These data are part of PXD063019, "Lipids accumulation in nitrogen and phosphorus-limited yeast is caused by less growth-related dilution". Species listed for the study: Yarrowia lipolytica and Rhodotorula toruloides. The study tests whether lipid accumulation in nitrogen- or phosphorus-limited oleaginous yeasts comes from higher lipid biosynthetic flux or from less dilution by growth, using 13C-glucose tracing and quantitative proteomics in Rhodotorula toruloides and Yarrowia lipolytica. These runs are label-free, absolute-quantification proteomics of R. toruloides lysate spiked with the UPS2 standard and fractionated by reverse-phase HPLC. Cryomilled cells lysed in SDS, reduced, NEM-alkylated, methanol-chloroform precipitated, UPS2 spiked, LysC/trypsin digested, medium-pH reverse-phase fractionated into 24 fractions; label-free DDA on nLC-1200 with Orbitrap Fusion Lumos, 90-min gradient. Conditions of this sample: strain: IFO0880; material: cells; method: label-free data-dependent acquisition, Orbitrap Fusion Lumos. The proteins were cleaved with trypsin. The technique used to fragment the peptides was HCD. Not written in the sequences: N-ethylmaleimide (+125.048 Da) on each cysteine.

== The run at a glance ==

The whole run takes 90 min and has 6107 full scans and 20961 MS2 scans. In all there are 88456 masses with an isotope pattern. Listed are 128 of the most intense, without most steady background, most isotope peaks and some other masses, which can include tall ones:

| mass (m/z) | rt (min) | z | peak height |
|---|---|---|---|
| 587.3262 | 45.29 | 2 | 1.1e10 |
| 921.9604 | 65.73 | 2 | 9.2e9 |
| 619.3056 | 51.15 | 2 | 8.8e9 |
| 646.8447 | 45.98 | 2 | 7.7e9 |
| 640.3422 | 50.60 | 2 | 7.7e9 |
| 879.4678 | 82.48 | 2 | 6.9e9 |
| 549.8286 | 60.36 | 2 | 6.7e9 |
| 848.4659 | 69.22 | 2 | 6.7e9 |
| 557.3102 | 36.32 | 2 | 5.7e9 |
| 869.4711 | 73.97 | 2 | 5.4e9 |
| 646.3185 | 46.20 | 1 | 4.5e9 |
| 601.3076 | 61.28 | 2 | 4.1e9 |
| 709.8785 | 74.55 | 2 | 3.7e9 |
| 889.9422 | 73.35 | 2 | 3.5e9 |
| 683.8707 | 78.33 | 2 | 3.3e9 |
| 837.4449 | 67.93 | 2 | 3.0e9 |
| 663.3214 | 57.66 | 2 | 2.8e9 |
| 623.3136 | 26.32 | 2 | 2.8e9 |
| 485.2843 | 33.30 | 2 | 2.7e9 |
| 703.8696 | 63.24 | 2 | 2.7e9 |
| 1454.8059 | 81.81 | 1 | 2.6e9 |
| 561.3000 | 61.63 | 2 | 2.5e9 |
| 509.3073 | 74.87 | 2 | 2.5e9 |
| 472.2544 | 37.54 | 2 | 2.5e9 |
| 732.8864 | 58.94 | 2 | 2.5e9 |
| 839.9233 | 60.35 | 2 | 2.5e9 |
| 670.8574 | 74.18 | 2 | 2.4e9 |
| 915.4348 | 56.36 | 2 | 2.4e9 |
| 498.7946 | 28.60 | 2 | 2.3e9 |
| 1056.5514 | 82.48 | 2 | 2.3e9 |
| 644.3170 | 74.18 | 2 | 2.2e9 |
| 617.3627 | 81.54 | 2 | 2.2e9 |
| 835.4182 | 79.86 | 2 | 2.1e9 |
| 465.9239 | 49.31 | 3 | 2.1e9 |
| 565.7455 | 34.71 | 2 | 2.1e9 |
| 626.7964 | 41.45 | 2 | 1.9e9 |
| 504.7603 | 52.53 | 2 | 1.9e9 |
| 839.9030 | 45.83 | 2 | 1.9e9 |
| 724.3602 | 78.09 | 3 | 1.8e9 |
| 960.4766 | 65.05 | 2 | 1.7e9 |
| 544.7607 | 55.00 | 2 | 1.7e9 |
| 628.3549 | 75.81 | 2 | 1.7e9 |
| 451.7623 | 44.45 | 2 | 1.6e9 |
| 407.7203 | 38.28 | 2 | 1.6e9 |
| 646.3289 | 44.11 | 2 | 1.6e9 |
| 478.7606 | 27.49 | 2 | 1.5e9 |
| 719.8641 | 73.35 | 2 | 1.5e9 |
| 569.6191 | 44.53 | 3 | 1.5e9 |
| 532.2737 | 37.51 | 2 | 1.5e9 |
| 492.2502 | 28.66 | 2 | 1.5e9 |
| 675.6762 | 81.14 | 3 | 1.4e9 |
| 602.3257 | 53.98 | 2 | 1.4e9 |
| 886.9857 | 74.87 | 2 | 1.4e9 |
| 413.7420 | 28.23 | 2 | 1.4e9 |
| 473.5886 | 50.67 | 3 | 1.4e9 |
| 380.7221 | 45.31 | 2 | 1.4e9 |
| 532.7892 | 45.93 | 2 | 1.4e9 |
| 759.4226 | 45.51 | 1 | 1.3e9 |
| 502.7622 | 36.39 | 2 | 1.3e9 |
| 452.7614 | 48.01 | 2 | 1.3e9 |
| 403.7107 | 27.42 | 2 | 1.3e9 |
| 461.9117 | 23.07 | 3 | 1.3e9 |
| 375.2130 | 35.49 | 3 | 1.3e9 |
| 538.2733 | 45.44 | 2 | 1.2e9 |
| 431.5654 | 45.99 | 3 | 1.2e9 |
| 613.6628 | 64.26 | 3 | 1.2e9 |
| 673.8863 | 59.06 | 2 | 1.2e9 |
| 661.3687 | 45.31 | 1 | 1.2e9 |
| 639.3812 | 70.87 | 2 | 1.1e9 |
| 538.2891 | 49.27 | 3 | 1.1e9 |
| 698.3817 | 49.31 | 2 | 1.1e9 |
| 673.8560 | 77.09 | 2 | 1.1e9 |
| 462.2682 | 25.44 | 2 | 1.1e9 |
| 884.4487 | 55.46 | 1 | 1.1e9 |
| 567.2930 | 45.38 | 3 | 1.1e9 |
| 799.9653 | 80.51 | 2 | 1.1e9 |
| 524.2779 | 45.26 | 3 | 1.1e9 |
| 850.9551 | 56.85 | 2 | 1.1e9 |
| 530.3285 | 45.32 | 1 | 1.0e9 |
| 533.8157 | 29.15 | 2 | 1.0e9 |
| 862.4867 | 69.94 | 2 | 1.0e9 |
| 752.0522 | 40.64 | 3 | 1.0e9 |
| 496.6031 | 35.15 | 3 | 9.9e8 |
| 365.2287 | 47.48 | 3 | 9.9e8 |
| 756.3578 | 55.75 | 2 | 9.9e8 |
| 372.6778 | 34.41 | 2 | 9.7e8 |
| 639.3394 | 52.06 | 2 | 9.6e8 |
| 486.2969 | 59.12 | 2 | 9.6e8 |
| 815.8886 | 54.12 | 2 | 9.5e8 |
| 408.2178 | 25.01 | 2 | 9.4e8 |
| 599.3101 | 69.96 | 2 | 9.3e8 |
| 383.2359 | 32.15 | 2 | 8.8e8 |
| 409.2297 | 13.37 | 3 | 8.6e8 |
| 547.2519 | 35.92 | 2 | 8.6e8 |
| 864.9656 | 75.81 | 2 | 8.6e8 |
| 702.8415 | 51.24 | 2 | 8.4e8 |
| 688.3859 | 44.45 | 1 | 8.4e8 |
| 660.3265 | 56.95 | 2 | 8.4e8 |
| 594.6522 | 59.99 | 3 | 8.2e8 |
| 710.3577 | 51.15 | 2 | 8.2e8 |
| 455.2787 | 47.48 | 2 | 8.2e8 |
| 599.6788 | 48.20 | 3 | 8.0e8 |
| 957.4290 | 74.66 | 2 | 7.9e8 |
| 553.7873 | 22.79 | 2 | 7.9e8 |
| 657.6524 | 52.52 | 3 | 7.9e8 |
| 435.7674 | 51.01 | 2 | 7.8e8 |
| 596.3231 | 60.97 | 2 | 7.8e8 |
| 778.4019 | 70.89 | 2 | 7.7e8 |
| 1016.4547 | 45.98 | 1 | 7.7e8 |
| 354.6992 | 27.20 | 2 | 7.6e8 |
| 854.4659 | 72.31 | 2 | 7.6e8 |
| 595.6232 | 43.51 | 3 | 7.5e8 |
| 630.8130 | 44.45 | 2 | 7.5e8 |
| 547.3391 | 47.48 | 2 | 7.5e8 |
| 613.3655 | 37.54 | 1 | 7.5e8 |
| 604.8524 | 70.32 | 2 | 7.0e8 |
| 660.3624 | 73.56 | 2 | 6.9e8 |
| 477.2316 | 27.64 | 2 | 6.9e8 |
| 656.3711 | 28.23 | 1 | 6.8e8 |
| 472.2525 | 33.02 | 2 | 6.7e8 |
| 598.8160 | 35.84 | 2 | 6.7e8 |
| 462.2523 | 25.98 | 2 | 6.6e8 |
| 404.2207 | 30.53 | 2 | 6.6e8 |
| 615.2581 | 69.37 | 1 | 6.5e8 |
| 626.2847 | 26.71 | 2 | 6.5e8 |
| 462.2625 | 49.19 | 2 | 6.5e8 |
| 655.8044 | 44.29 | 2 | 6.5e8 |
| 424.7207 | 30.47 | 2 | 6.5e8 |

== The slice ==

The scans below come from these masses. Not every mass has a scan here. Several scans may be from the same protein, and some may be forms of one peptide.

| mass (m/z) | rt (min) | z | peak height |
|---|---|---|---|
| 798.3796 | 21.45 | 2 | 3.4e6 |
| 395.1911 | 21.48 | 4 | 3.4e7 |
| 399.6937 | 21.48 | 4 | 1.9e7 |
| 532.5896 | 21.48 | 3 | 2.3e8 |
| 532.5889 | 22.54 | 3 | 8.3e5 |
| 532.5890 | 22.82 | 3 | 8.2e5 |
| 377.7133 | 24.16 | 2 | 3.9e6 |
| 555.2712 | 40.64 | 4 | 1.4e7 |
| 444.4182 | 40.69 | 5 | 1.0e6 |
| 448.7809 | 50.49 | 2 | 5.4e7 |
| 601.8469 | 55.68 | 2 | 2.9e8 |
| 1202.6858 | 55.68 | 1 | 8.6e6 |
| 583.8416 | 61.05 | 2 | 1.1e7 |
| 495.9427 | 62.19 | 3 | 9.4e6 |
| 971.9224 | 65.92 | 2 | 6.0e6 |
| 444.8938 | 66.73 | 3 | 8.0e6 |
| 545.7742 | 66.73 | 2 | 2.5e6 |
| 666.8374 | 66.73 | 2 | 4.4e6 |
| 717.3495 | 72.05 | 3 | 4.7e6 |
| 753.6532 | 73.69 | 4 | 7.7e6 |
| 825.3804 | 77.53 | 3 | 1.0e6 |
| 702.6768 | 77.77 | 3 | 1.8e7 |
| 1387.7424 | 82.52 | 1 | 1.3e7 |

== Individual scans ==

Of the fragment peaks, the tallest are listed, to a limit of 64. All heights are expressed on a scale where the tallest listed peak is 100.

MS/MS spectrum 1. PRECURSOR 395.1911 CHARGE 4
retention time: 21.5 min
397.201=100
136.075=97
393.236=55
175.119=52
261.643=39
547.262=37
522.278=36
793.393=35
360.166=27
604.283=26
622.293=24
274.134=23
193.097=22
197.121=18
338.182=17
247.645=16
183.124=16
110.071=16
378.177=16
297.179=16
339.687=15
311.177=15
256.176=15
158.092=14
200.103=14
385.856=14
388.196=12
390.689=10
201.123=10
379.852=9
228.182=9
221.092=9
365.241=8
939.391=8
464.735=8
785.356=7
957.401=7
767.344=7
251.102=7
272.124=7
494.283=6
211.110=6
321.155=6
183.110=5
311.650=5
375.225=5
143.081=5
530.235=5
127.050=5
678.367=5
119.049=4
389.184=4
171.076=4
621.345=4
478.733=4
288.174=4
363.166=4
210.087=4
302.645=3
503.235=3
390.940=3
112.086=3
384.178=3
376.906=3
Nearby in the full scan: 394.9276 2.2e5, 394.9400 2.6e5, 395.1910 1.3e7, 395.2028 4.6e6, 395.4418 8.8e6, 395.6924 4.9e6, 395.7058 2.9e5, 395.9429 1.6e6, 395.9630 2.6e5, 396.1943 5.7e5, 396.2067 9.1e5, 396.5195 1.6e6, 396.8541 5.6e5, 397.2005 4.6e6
What it could be:
#1 RVHEVGDYGST(-18.01)GYR (0.55)
#2 RVHEVGDYGS(-18.01)TGYR (0.35)
The site of the modification is ambiguous.
From: phenylalanine--tRNA ligase (FGENESH: predicted gene_2.491, A0A0K3CE56)
Peak annotations (first sequence): 110.07 = imm(H) | 112.09 = imm(R-NH3) | 136.08 = imm(Y) | 143.08 = int(ST(-18.01)-CO) | 158.09 = y1-NH3 | 171.08 = int(ST(-18.01)) | 175.12 = y1 | 193.10 = int(YG-CO) | 197.12 = b3^2+ | 221.09 = int(YG) | 228.18 = a2 | 256.18 = b2 | 261.64 = b4^2+ | 272.12 = int(VGD) | 274.13 = y5-H2O^2+ | 302.65 = y6-H2O^2+ | 311.18 = b5^2+ | 311.65 = y6^2+ | 321.16 = y2-NH3 | 338.18 = y2 | 339.69 = b6^2+ | 365.24 = a3 | 375.23 = b3-H2O | 378.18 = y3-NH3 | 384.18 = y7-H2O^2+ | 388.20 = b7-H2O^2+ | 390.69 = precursor-H2O^4+ | 390.94 = precursor-H2O^4+ isotope | 393.24 = b3 | 397.20 = b7^2+ | 478.73 = b8^2+ | 494.28 = a4 | 522.28 = b4 | 547.26 = y5-H2O | 604.28 = y6-H2O | 621.35 = b5 | 622.29 = y6 | 678.37 = b6 | 767.34 = y7-H2O | 785.36 = y7 | 793.39 = b7 | 939.39 = y9-H2O | 957.40 = y9

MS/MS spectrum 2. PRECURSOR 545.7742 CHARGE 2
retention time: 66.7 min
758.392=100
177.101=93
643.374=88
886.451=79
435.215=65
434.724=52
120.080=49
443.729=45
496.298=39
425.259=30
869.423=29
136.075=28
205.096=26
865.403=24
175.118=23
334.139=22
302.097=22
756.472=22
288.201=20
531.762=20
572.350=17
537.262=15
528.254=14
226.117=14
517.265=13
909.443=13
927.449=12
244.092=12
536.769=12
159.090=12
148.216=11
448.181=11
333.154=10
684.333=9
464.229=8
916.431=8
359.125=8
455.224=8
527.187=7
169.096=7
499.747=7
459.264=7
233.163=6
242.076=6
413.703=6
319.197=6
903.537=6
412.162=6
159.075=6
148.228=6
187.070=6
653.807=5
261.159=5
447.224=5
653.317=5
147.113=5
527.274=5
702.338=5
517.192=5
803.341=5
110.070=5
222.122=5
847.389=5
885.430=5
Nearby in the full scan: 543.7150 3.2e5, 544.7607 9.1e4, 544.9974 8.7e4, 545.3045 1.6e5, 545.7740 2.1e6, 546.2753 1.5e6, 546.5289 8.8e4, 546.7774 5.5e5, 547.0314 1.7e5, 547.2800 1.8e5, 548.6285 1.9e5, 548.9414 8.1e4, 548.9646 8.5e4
What it could be:
#1 GFQDFAHLR (0.99)
From: Sperm nuclear basic protein PL-I isoform PLIb (FGENESH: predicted gene_1.677, A0A0K3CCE6)
Peak annotations: 110.07 = imm(H) | 120.08 = imm(F) | 175.12 = y1 | 177.10 = a2 | 205.10 = b2 | 244.09 = int(QD) | 288.20 = y2 | 333.15 = b3 | 334.14 = int(DFA) | 425.26 = y3 | 434.72 = y7-H2O^2+ | 435.22 = y7-NH3^2+ | 443.73 = y7^2+ | 448.18 = b4 | 496.30 = y4 | 517.27 = y8^2+ | 536.77 = precursor-H2O^2+ | 537.26 = precursor-NH3^2+ | 643.37 = y5 | 758.39 = y6 | 803.34 = b7 | 869.42 = y7-NH3 | 886.45 = y7 | 916.43 = b8

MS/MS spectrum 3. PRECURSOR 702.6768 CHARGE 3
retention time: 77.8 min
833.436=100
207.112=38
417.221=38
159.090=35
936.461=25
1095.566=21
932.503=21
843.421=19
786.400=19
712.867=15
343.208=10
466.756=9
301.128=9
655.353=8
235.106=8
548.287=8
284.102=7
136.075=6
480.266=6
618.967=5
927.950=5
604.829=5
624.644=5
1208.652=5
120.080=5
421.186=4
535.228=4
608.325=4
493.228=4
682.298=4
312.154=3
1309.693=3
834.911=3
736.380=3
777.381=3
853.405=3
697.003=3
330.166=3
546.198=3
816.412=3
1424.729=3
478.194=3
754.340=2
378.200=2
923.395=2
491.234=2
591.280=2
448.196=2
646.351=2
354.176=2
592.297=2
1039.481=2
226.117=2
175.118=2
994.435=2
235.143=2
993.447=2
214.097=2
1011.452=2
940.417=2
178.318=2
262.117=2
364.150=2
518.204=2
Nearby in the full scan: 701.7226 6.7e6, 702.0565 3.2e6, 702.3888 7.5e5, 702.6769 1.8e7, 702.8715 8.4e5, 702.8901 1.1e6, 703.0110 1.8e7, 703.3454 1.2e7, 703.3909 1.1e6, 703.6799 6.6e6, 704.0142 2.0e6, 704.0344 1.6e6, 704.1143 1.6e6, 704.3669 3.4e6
What it could be:
#1 SFWNFDTLYVPQQHPAR (0.99)
From: phenylalanine--tRNA ligase (FGENESH: predicted gene_2.491, A0A0K3CE56)
Peak annotations: 120.08 = imm(F) | 136.08 = imm(Y) | 159.09 = imm(W) | 175.12 = y1 | 207.11 = a2 | 226.12 = int(PQ) | 235.11 = b2 | 262.12 = int(NF) | 301.13 = int(WN) | 312.15 = int(DTL-H2O) | 330.17 = int(DTL) | 343.21 = y3 | 354.18 = int(PQQ) | 364.15 = int(FDT) | 378.20 = int(TLY) | 417.22 = y7^2+ | 421.19 = b3 | 448.20 = int(FWN) | 466.76 = y8^2+ | 478.19 = int(NFDT) | 480.27 = y4 | 491.23 = int(PQQH) | 493.23 = int(DTLY) | 518.20 = b4-NH3 | 535.23 = b4 | 548.29 = y9^2+ | 604.83 = y10^2+ | 608.33 = y5 | 624.64 = y15^3+ | 646.35 = y11-H2O^2+ | 655.35 = y11^2+ | 682.30 = b5 | 697.00 = precursor-NH3^3+ | 712.87 = y12^2+ | 736.38 = y6 | 786.40 = y13^2+ | 816.41 = y7-NH3 | 833.44 = y7 | 834.91 = y14-NH3^2+ | 843.42 = y14^2+ | 927.95 = y15-NH3^2+ | 932.50 = y8 | 936.46 = y15^2+ | 993.45 = b8-H2O | 994.44 = b8-NH3 | 1011.45 = b8 | 1095.57 = y9 | 1208.65 = y10 | 1309.69 = y11 | 1424.73 = y12

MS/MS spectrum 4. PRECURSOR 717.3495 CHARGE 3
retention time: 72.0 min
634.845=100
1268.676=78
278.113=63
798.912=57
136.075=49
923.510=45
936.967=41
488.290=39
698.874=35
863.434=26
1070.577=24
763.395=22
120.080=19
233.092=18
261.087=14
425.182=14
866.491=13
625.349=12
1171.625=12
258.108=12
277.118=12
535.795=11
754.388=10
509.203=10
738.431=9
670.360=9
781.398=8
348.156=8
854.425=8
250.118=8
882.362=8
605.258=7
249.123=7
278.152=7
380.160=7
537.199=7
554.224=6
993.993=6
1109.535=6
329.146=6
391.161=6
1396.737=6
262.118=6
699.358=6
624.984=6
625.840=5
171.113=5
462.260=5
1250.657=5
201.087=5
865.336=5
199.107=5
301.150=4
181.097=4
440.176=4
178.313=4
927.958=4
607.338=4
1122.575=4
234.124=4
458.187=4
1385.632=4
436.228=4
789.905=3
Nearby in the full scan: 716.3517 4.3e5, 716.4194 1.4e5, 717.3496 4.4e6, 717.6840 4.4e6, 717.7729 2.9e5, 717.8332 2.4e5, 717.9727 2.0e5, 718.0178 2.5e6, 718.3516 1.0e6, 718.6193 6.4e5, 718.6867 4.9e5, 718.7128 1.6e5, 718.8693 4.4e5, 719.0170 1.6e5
What it could be:
#1 YNFEAEGAPTFGGALHPLMK (0.99)
From: phenylalanine--tRNA ligase (FGENESH: predicted gene_2.491, A0A0K3CE56)
Peak annotations: 120.08 = imm(F) | 136.08 = imm(Y) | 171.11 = int(PT-CO) | 181.10 = int(PT-H2O) | 199.11 = int(PT) | 201.09 = int(EA) | 234.12 = int(NF-CO) | 249.12 = int(TF) | 250.12 = a2 | 258.11 = int(AEG) | 261.09 = b2-NH3 | 262.12 = int(NF) | 277.12 = int(FE) | 278.11 = b2 | 278.15 = y2 | 329.15 = int(AEGA) | 348.16 = int(FEA) | 391.16 = int(NFE) | 425.18 = b3 | 462.26 = y9^2+ | 488.29 = y4 | 535.80 = y10^2+ | 537.20 = b4-NH3 | 554.22 = b4 | 624.98 = y18^3+ | 625.35 = y5 | 625.84 = y12-H2O^2+ | 634.85 = y12^2+ | 670.36 = y13^2+ | 698.87 = y14^2+ | 738.43 = y6 | 754.39 = y15-H2O^2+ | 763.40 = y15^2+ | 789.91 = y16-H2O^2+ | 798.91 = y16^2+ | 854.43 = y17-H2O^2+ | 863.43 = y17^2+ | 865.34 = b8-NH3 | 866.49 = y8 | 882.36 = b8 | 923.51 = y9 | 993.99 = y19^2+ | 1070.58 = y10 | 1171.63 = y11 | 1268.68 = y12 | 1396.74 = y14

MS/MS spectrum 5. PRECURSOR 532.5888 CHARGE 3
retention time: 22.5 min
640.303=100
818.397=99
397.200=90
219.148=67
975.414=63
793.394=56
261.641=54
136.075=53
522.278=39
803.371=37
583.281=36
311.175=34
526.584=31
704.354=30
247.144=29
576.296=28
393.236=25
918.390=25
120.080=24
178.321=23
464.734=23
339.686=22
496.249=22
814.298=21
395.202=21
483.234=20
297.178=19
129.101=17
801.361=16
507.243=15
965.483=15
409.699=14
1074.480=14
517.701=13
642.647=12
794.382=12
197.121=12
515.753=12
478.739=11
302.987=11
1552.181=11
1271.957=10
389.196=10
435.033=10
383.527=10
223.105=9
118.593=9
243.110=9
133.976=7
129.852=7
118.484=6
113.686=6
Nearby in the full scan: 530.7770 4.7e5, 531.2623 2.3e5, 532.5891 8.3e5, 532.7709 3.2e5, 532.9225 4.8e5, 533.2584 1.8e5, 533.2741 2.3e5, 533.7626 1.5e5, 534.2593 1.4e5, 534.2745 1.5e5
What it could be:
#1 RVHEVGDYGSTGYR (0.99)
From: phenylalanine--tRNA ligase (FGENESH: predicted gene_2.491, A0A0K3CE56)
Peak annotations: 120.08 = b2-NH3^2+ | 136.08 = imm(Y) | 197.12 = b3^2+ | 261.64 = b4^2+ | 311.18 = b5^2+ | 339.69 = b6^2+ | 393.24 = b3 | 395.20 = y3 | 397.20 = b7^2+ | 478.74 = b8^2+ | 496.25 = y4 | 507.24 = b9^2+ | 522.28 = b4 | 526.58 = precursor-H2O^3+ | 583.28 = y5 | 640.30 = y6 | 793.39 = b7 | 803.37 = y7 | 918.39 = y8 | 975.41 = y9 | 1074.48 = y10

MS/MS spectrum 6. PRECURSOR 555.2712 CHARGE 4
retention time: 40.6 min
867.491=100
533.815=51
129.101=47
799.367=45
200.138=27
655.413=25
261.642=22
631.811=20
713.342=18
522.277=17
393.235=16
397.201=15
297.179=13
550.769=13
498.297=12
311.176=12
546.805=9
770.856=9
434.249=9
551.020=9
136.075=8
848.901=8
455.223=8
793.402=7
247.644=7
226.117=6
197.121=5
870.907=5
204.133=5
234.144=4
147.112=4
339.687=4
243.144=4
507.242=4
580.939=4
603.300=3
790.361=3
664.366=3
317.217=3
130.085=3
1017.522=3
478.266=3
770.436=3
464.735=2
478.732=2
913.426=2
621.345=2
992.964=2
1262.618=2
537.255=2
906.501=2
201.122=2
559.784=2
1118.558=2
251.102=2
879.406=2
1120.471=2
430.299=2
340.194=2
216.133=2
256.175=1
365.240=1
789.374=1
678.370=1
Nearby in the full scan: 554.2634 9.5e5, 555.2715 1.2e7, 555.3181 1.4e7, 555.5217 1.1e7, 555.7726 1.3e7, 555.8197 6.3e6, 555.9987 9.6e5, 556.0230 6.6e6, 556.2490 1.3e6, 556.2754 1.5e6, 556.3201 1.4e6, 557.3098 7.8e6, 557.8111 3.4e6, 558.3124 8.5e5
Against scan 5, this peptide measures about 622.31 Da heavier. The peaks in common include scan 5's b3^2+, b4, b4^2+, b5^2+, b6^2+, b7^2+, b8^2+ and b9^2+. Moved by the same mass: that scan's y3 to 1017.52 (y8 here), y4 to 1118.56 (y9 here), y6 to 1262.62 (y11 here).
What it could be:
#1 RVHEVGDYGSTGYRYPFSK (0.99)
From: phenylalanine--tRNA ligase (FGENESH: predicted gene_2.491, A0A0K3CE56)
Peak annotations: 129.10 = y1-H2O | 130.09 = y1-NH3 | 136.08 = imm(Y) | 147.11 = y1 | 197.12 = b3^2+ | 216.13 = y2-H2O | 234.14 = y2 | 256.18 = b2 | 261.64 = b4^2+ | 311.18 = b5^2+ | 339.69 = b6^2+ | 365.24 = a3 | 393.24 = b3 | 397.20 = b7^2+ | 478.27 = y4 | 478.73 = b8^2+ | 507.24 = b9^2+ | 522.28 = b4 | 551.02 = precursor-NH3^4+ | 559.78 = y9^2+ | 580.94 = b15^3+ | 603.30 = y10^2+ | 621.35 = b5 | 631.81 = y11^2+ | 678.37 = b6 | 713.34 = y12^2+ | 770.86 = y13^2+ | 789.37 = b14^2+ | 790.36 = y14-H2O^2+ | 799.37 = y14^2+ | 848.90 = y15^2+ | 870.91 = b15^2+ | 913.43 = y16^2+ | 992.96 = b17^2+ | 1017.52 = y8 | 1118.56 = y9 | 1262.62 = y11

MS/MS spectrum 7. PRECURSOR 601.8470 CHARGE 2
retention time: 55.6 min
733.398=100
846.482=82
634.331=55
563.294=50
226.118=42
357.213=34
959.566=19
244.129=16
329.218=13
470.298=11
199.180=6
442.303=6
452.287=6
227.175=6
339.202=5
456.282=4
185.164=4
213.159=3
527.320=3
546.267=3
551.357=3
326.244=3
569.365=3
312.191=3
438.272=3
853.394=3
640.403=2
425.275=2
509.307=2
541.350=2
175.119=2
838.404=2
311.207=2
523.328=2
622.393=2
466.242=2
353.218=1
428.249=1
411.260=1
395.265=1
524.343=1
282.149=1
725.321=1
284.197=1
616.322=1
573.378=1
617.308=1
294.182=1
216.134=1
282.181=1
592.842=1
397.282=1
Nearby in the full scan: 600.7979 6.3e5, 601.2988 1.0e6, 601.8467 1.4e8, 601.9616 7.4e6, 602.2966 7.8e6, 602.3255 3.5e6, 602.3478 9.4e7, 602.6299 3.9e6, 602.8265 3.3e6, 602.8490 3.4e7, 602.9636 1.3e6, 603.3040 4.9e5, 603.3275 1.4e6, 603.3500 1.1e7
What it could be:
#1 GSVIIVAPGYAR (0.99)
From: Sperm nuclear basic protein PL-I isoform PLIb (FGENESH: predicted gene_1.677, A0A0K3CCE6)
Peak annotations: 175.12 = y1 | 185.16 = int(VI-CO) | 199.18 = int(II-CO) | 213.16 = int(VI) | 216.13 = a3 | 226.12 = b3-H2O | 227.18 = int(II) | 244.13 = b3 | 284.20 = int(IVA) | 326.24 = int(VII) | 329.22 = a4 | 339.20 = b4-H2O | 357.21 = b4 | 397.28 = int(IIVA) | 442.30 = a5 | 452.29 = b5-H2O | 466.24 = y4 | 470.30 = b5 | 546.27 = y5-NH3 | 551.36 = b6-H2O | 563.29 = y5 | 569.37 = b6 | 592.84 = precursor-H2O^2+ | 617.31 = y6-NH3 | 622.39 = b7-H2O | 634.33 = y6 | 640.40 = b7 | 733.40 = y7 | 846.48 = y8 | 959.57 = y9

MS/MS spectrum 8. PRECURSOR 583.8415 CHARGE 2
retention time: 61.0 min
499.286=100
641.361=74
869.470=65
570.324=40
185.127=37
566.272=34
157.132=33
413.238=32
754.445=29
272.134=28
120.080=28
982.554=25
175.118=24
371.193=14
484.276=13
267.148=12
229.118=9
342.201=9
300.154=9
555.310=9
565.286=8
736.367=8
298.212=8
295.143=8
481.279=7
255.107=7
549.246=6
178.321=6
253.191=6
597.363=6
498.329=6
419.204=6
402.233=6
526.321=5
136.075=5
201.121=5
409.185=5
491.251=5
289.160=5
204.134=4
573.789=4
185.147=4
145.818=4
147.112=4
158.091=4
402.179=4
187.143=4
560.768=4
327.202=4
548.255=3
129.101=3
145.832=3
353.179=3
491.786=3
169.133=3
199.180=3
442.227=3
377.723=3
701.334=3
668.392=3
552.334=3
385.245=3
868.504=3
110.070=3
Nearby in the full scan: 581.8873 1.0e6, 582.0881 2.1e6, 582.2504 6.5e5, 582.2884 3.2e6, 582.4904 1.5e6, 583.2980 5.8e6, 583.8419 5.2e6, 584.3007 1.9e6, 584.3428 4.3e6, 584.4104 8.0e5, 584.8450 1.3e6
What it could be:
#1 ALIDIAAPPTGK (0.99)
From: chitin synthase (AAT19DRAFT_8908, A0A2T0AIQ8)
Peak annotations: 129.10 = y1-H2O | 147.11 = y1 | 157.13 = a2 | 185.13 = b2 | 201.12 = int(ID-CO) | 204.13 = y2 | 229.12 = int(ID) | 298.21 = b3 | 300.15 = int(DIA) | 342.20 = int(LID) | 353.18 = int(PPTG) | 371.19 = int(DIAA) | 377.72 = y8^2+ | 385.25 = a4 | 402.23 = y4 | 413.24 = b4 | 481.28 = y5-H2O | 491.79 = y10^2+ | 498.33 = a5 | 499.29 = y5 | 526.32 = b5 | 570.32 = y6 | 597.36 = b6 | 641.36 = y7 | 668.39 = b7 | 754.45 = y8 | 869.47 = y9 | 982.55 = y10

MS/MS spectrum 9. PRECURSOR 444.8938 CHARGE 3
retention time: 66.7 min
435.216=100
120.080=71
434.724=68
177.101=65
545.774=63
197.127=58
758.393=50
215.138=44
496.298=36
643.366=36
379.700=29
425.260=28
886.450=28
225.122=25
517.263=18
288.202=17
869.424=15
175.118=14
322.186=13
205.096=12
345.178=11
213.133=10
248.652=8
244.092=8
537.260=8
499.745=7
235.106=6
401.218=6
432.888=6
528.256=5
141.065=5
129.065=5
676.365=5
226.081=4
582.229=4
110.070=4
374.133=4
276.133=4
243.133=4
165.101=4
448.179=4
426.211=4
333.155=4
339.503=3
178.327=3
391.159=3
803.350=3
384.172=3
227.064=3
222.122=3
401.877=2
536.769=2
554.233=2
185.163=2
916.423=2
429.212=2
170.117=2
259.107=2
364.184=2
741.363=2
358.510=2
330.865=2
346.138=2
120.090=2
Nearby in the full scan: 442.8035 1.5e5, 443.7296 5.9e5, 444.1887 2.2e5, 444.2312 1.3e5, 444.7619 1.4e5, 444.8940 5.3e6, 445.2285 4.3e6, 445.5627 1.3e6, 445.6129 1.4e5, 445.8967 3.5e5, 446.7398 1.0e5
Relative to scan 2, this peptide measures about 242.13 Da heavier. The two peak together, so the shorter may have broken off the longer in the ion source. Shared peaks include that scan's y1, y2, y3, y4, y5, y6, y7 and y8^2+.
What it could be:
#1 ELGFQDFAHLR (0.99)
From: Sperm nuclear basic protein PL-I isoform PLIb (FGENESH: predicted gene_1.677, A0A0K3CCE6)
Peak annotations: 110.07 = imm(H) | 120.08 = imm(F) | 175.12 = y1 | 177.10 = int(GF-CO) | 205.10 = int(GF) | 213.13 = y3^2+ | 215.14 = a2 | 225.12 = b2-H2O | 243.13 = b2 | 244.09 = int(QD) | 248.65 = y4^2+ | 276.13 = int(FQ) | 288.20 = y2 | 322.19 = y5^2+ | 333.16 = int(GFQ) | 345.18 = y8^3+ | 364.18 = y9^3+ | 379.70 = y6^2+ | 391.16 = int(FQD) | 401.88 = y10^3+ | 425.26 = y3 | 429.21 = b4-H2O | 434.72 = y7-H2O^2+ | 435.22 = y7-NH3^2+ | 448.18 = int(GFQD) | 496.30 = y4 | 517.26 = y8^2+ | 536.77 = y9-H2O^2+ | 537.26 = y9-NH3^2+ | 545.77 = y9^2+ | 643.37 = y5 | 741.36 = y6-NH3 | 758.39 = y6 | 869.42 = y7-NH3 | 886.45 = y7

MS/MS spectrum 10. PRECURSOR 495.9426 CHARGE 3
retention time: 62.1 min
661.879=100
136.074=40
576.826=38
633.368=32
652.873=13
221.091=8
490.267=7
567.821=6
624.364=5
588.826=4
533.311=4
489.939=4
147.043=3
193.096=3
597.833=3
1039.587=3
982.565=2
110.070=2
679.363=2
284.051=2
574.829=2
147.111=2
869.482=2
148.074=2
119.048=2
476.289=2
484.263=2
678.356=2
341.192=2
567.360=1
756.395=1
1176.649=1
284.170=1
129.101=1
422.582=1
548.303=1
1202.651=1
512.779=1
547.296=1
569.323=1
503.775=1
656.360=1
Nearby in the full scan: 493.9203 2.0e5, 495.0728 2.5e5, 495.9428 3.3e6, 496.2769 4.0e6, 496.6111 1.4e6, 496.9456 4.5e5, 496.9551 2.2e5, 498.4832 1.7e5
What it could be:
#1 YGISNIRDLLGHK (0.99)
From: phenylalanine--tRNA ligase (FGENESH: predicted gene_2.491, A0A0K3CE56)
Peak annotations: 110.07 = imm(H) | 129.10 = y1-H2O | 136.07 = imm(Y) | 147.11 = y1 | 193.10 = a2 | 221.09 = b2 | 284.17 = y2 | 341.19 = y3 | 422.58 = y11^3+ | 476.29 = y8^2+ | 489.94 = precursor-H2O^3+ | 490.27 = precursor-NH3^3+ | 533.31 = y9^2+ | 567.36 = y5 | 567.82 = y10-H2O^2+ | 576.83 = y10^2+ | 624.36 = y11-H2O^2+ | 633.37 = y11^2+ | 652.87 = y12-H2O^2+ | 661.88 = y12^2+ | 1202.65 = b11

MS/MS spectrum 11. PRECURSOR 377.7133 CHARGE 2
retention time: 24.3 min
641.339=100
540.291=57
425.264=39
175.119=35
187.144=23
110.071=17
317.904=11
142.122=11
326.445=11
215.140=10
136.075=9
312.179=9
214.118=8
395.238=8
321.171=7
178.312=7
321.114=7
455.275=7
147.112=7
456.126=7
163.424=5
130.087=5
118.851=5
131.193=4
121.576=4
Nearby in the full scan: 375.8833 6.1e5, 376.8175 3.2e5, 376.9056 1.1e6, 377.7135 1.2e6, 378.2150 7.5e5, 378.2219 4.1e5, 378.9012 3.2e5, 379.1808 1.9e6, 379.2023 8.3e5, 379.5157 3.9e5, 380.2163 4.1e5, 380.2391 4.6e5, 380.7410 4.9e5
What it could be: no confident match

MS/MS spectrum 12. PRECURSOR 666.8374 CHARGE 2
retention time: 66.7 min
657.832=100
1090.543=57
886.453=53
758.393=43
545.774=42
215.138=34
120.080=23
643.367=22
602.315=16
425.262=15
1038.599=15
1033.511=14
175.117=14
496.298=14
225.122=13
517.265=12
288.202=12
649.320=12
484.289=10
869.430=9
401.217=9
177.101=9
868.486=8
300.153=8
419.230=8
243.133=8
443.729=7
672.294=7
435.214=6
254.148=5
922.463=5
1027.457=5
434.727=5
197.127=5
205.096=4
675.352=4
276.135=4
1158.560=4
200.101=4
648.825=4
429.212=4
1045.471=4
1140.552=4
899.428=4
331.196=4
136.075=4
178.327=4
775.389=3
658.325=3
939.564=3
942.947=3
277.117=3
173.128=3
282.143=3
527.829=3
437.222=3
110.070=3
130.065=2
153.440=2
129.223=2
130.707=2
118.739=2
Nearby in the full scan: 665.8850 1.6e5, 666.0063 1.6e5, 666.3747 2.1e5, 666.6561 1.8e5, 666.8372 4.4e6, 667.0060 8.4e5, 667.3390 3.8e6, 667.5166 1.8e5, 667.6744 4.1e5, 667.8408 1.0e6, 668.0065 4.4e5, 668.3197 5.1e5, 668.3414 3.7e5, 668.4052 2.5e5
The same neutral mass as scan 9, in a different charge state and at about the same time. Recurring here: scan 9's y2, y3, y4, y5, y6, y7, y8^2+ and y9^2+.
What it could be:
#1 ELGFQDFAHLR (0.99)
From: Sperm nuclear basic protein PL-I isoform PLIb (FGENESH: predicted gene_1.677, A0A0K3CCE6)
Peak annotations: 110.07 = imm(H) | 120.08 = imm(F) | 175.12 = y1 | 177.10 = int(GF-CO) | 205.10 = int(GF) | 215.14 = a2 | 225.12 = b2-H2O | 243.13 = b2 | 276.14 = int(FQ) | 282.14 = b3-H2O | 288.20 = y2 | 300.15 = b3 | 425.26 = y3 | 429.21 = b4-H2O | 434.73 = y7-H2O^2+ | 435.21 = y7-NH3^2+ | 443.73 = y7^2+ | 496.30 = y4 | 517.27 = y8^2+ | 545.77 = y9^2+ | 602.32 = y10^2+ | 643.37 = y5 | 657.83 = precursor-H2O^2+ | 658.33 = precursor-NH3^2+ | 672.29 = b6-H2O | 758.39 = y6 | 869.43 = y7-NH3 | 886.45 = y7 | 1027.46 = b9-H2O | 1033.51 = y8 | 1045.47 = b9 | 1090.54 = y9 | 1140.55 = b10-H2O | 1158.56 = b10

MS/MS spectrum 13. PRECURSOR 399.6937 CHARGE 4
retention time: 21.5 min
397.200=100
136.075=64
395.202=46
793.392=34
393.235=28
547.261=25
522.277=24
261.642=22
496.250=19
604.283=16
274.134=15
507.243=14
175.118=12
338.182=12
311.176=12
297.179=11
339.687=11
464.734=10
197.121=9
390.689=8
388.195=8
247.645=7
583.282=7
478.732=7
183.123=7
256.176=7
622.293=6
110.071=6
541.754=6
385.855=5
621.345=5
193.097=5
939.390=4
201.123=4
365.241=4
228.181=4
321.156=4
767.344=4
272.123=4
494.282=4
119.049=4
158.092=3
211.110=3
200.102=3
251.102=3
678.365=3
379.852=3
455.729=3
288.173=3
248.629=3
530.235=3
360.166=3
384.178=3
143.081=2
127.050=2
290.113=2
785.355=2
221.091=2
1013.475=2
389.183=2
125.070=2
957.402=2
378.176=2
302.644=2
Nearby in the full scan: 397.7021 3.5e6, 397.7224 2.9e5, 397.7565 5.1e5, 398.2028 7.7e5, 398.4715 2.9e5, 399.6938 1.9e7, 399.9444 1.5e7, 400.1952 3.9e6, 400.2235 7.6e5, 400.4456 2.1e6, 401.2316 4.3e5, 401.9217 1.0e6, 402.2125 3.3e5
The same neutral mass as scan 5, at another charge. The peaks in common include scan 5's b6^2+, b7, b7^2+, b8^2+, b9^2+, y3, y4 and y5.
What it could be:
#1 RVHEVGDYGSTGYR (0.99)
From: phenylalanine--tRNA ligase (FGENESH: predicted gene_2.491, A0A0K3CE56)
Peak annotations: 110.07 = imm(H) | 136.08 = imm(Y) | 158.09 = y1-NH3 | 175.12 = y1 | 193.10 = int(YG-CO) | 197.12 = b3^2+ | 221.09 = int(YG) | 228.18 = a2 | 248.63 = y4^2+ | 256.18 = b2 | 261.64 = b4^2+ | 272.12 = int(VGD) | 311.18 = b5^2+ | 321.16 = y2-NH3 | 338.18 = y2 | 339.69 = b6^2+ | 365.24 = a3 | 378.18 = y3-NH3 | 388.20 = b7-H2O^2+ | 393.24 = b3 | 395.20 = y3 | 397.20 = b7^2+ | 478.73 = b8^2+ | 494.28 = a4 | 496.25 = y4 | 507.24 = b9^2+ | 522.28 = b4 | 541.75 = b10-H2O^2+ | 583.28 = y5 | 621.35 = b5 | 622.29 = y6-H2O | 678.37 = b6 | 785.36 = y7-H2O | 793.39 = b7 | 957.40 = y9-H2O | 1013.48 = b9

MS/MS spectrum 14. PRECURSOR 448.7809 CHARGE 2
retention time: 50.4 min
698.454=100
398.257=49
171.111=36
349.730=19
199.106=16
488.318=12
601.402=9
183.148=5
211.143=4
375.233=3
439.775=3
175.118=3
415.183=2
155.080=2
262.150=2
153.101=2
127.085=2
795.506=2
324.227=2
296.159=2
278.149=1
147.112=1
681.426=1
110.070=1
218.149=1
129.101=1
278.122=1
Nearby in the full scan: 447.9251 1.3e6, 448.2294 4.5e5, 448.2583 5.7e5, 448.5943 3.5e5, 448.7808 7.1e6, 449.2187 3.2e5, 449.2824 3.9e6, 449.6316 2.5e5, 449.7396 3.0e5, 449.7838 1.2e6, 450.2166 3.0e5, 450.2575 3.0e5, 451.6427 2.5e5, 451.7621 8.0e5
What it could be:
#1 TPPILLSR (0.99)
From: Sperm nuclear basic protein PL-I isoform PLIb (FGENESH: predicted gene_1.677, A0A0K3CCE6)
Peak annotations: 171.11 = a2 | 175.12 = y1 | 183.15 = int(PI-CO) | 199.11 = b2 | 211.14 = int(PI) | 262.15 = y2 | 278.15 = b3-H2O | 296.16 = b3 | 324.23 = int(PIL) | 349.73 = y6^2+ | 375.23 = y3 | 398.26 = y7^2+ | 439.78 = precursor-H2O^2+ | 488.32 = y4 | 601.40 = y5 | 681.43 = y6-NH3 | 698.45 = y6 | 795.51 = y7

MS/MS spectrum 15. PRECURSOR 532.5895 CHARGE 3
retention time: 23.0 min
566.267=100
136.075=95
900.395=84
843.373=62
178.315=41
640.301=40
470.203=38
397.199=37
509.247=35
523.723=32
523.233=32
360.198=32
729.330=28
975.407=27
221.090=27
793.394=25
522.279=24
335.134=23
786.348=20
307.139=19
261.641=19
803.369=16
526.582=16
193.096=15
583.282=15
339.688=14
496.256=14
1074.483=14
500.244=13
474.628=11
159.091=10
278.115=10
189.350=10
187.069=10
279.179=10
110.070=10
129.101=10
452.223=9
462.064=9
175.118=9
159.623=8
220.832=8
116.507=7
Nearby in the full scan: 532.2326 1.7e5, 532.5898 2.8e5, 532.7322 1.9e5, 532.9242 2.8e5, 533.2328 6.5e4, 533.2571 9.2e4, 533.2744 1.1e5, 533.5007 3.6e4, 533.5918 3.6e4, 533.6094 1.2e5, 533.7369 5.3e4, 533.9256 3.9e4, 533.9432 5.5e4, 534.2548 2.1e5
The same neutral mass as scan 13, in a different charge state. Shared peaks include scan 13's b4, b4^2+, b6^2+, b7, b7^2+, y1, y4 and y5.
What it could be:
#1 RVHEVGDYGSTGYR (0.99)
From: phenylalanine--tRNA ligase (FGENESH: predicted gene_2.491, A0A0K3CE56)
Peak annotations: 110.07 = imm(H) | 136.08 = imm(Y) | 175.12 = y1 | 193.10 = int(YG-CO) | 221.09 = int(YG) | 261.64 = b4^2+ | 339.69 = b6^2+ | 397.20 = b7^2+ | 496.26 = y4 | 522.28 = b4 | 526.58 = precursor-H2O^3+ | 566.27 = y5-NH3 | 583.28 = y5 | 640.30 = y6 | 786.35 = y7-NH3 | 793.39 = b7 | 803.37 = y7 | 900.40 = y8-H2O | 975.41 = y9 | 1074.48 = y10

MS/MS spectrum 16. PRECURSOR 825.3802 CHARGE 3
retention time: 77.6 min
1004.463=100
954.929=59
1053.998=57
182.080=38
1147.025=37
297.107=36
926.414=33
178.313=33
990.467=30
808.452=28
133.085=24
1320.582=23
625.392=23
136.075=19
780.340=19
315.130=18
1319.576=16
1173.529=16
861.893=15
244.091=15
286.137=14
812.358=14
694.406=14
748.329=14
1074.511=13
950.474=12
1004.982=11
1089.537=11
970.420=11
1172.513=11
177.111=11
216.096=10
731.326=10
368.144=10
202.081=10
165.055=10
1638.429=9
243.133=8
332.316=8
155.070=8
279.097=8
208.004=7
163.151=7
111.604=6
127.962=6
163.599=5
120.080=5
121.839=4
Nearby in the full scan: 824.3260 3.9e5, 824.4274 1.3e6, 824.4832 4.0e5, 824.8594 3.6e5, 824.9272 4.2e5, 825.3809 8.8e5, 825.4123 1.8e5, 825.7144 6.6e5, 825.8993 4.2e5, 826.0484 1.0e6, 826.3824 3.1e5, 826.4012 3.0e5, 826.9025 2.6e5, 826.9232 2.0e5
What it could be:
#1 NEAVDMTHLAEFHQVEGVVADY (0.99)
From: phenylalanine--tRNA ligase (FGENESH: predicted gene_2.491, A0A0K3CE56)
Peak annotations: 120.08 = imm(F) | 136.08 = imm(Y) | 182.08 = y1 | 216.10 = a2 | 244.09 = b2 | 279.10 = y2-H2O | 286.14 = int(AVD) | 297.11 = y2 | 315.13 = b3 | 368.14 = y3 | 748.33 = b13^2+ | 812.36 = b14^2+ | 861.89 = b15^2+ | 926.41 = b16^2+ | 954.93 = b17^2+ | 1004.46 = b18^2+ | 1054.00 = b19^2+ | 1147.03 = b21^2+

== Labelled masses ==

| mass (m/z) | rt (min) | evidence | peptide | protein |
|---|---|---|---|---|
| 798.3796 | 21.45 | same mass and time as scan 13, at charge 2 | RVHEVGDYGSTGYR | phenylalanine--tRNA ligase (A0A0K3CE56) |
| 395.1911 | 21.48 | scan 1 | RVHEVGDYGST(-18.01)GYR (site uncertain) | phenylalanine--tRNA ligase (A0A0K3CE56) |
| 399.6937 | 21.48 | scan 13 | RVHEVGDYGSTGYR | phenylalanine--tRNA ligase (A0A0K3CE56) |
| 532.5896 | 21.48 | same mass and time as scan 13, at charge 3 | RVHEVGDYGSTGYR | phenylalanine--tRNA ligase (A0A0K3CE56) |
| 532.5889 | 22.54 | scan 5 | RVHEVGDYGSTGYR | phenylalanine--tRNA ligase (A0A0K3CE56) |
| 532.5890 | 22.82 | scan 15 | RVHEVGDYGSTGYR | phenylalanine--tRNA ligase (A0A0K3CE56) |
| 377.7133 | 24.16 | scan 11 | unlabelled | - |
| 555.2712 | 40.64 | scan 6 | RVHEVGDYGSTGYRYPFSK | phenylalanine--tRNA ligase (A0A0K3CE56) |
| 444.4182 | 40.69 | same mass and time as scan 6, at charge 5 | RVHEVGDYGSTGYRYPFSK | phenylalanine--tRNA ligase (A0A0K3CE56) |
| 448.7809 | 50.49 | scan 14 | TPPILLSR | Sperm nuclear basic protein PL-I isoform PLIb (A0A0K3CCE6) |
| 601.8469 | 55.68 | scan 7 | GSVIIVAPGYAR | Sperm nuclear basic protein PL-I isoform PLIb (A0A0K3CCE6) |
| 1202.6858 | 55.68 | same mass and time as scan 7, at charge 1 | GSVIIVAPGYAR | Sperm nuclear basic protein PL-I isoform PLIb (A0A0K3CCE6) |
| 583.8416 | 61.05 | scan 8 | ALIDIAAPPTGK | chitin synthase (A0A2T0AIQ8) |
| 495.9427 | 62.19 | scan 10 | YGISNIRDLLGHK | phenylalanine--tRNA ligase (A0A0K3CE56) |
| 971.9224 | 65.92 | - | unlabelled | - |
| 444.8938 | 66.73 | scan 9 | ELGFQDFAHLR | Sperm nuclear basic protein PL-I isoform PLIb (A0A0K3CCE6) |
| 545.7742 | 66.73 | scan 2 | GFQDFAHLR | Sperm nuclear basic protein PL-I isoform PLIb (A0A0K3CCE6) |
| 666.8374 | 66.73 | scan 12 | ELGFQDFAHLR | Sperm nuclear basic protein PL-I isoform PLIb (A0A0K3CCE6) |
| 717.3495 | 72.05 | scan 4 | YNFEAEGAPTFGGALHPLMK | phenylalanine--tRNA ligase (A0A0K3CE56) |
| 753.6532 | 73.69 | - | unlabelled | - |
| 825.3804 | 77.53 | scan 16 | NEAVDMTHLAEFHQVEGVVADY | phenylalanine--tRNA ligase (A0A0K3CE56) |
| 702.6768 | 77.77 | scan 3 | SFWNFDTLYVPQQHPAR | phenylalanine--tRNA ligase (A0A0K3CE56) |
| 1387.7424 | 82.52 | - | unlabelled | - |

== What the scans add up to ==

- Scans 1, 3, 4, 5, 6, 10, 13, 15 and 16: 6 peptides of phenylalanine--tRNA ligase (FGENESH: predicted gene_2.491, A0A0K3CE56). These scans cover residues 238-257, 283-299, 326-344, 388-409 and 498-510 of its 524 residues.
- Scans 2, 7, 9, 12 and 14: 4 peptides of Sperm nuclear basic protein PL-I isoform PLIb (FGENESH: predicted gene_1.677, A0A0K3CCE6). These scans cover residues 26-37, 126-133 and 158-168 of its 239 residues.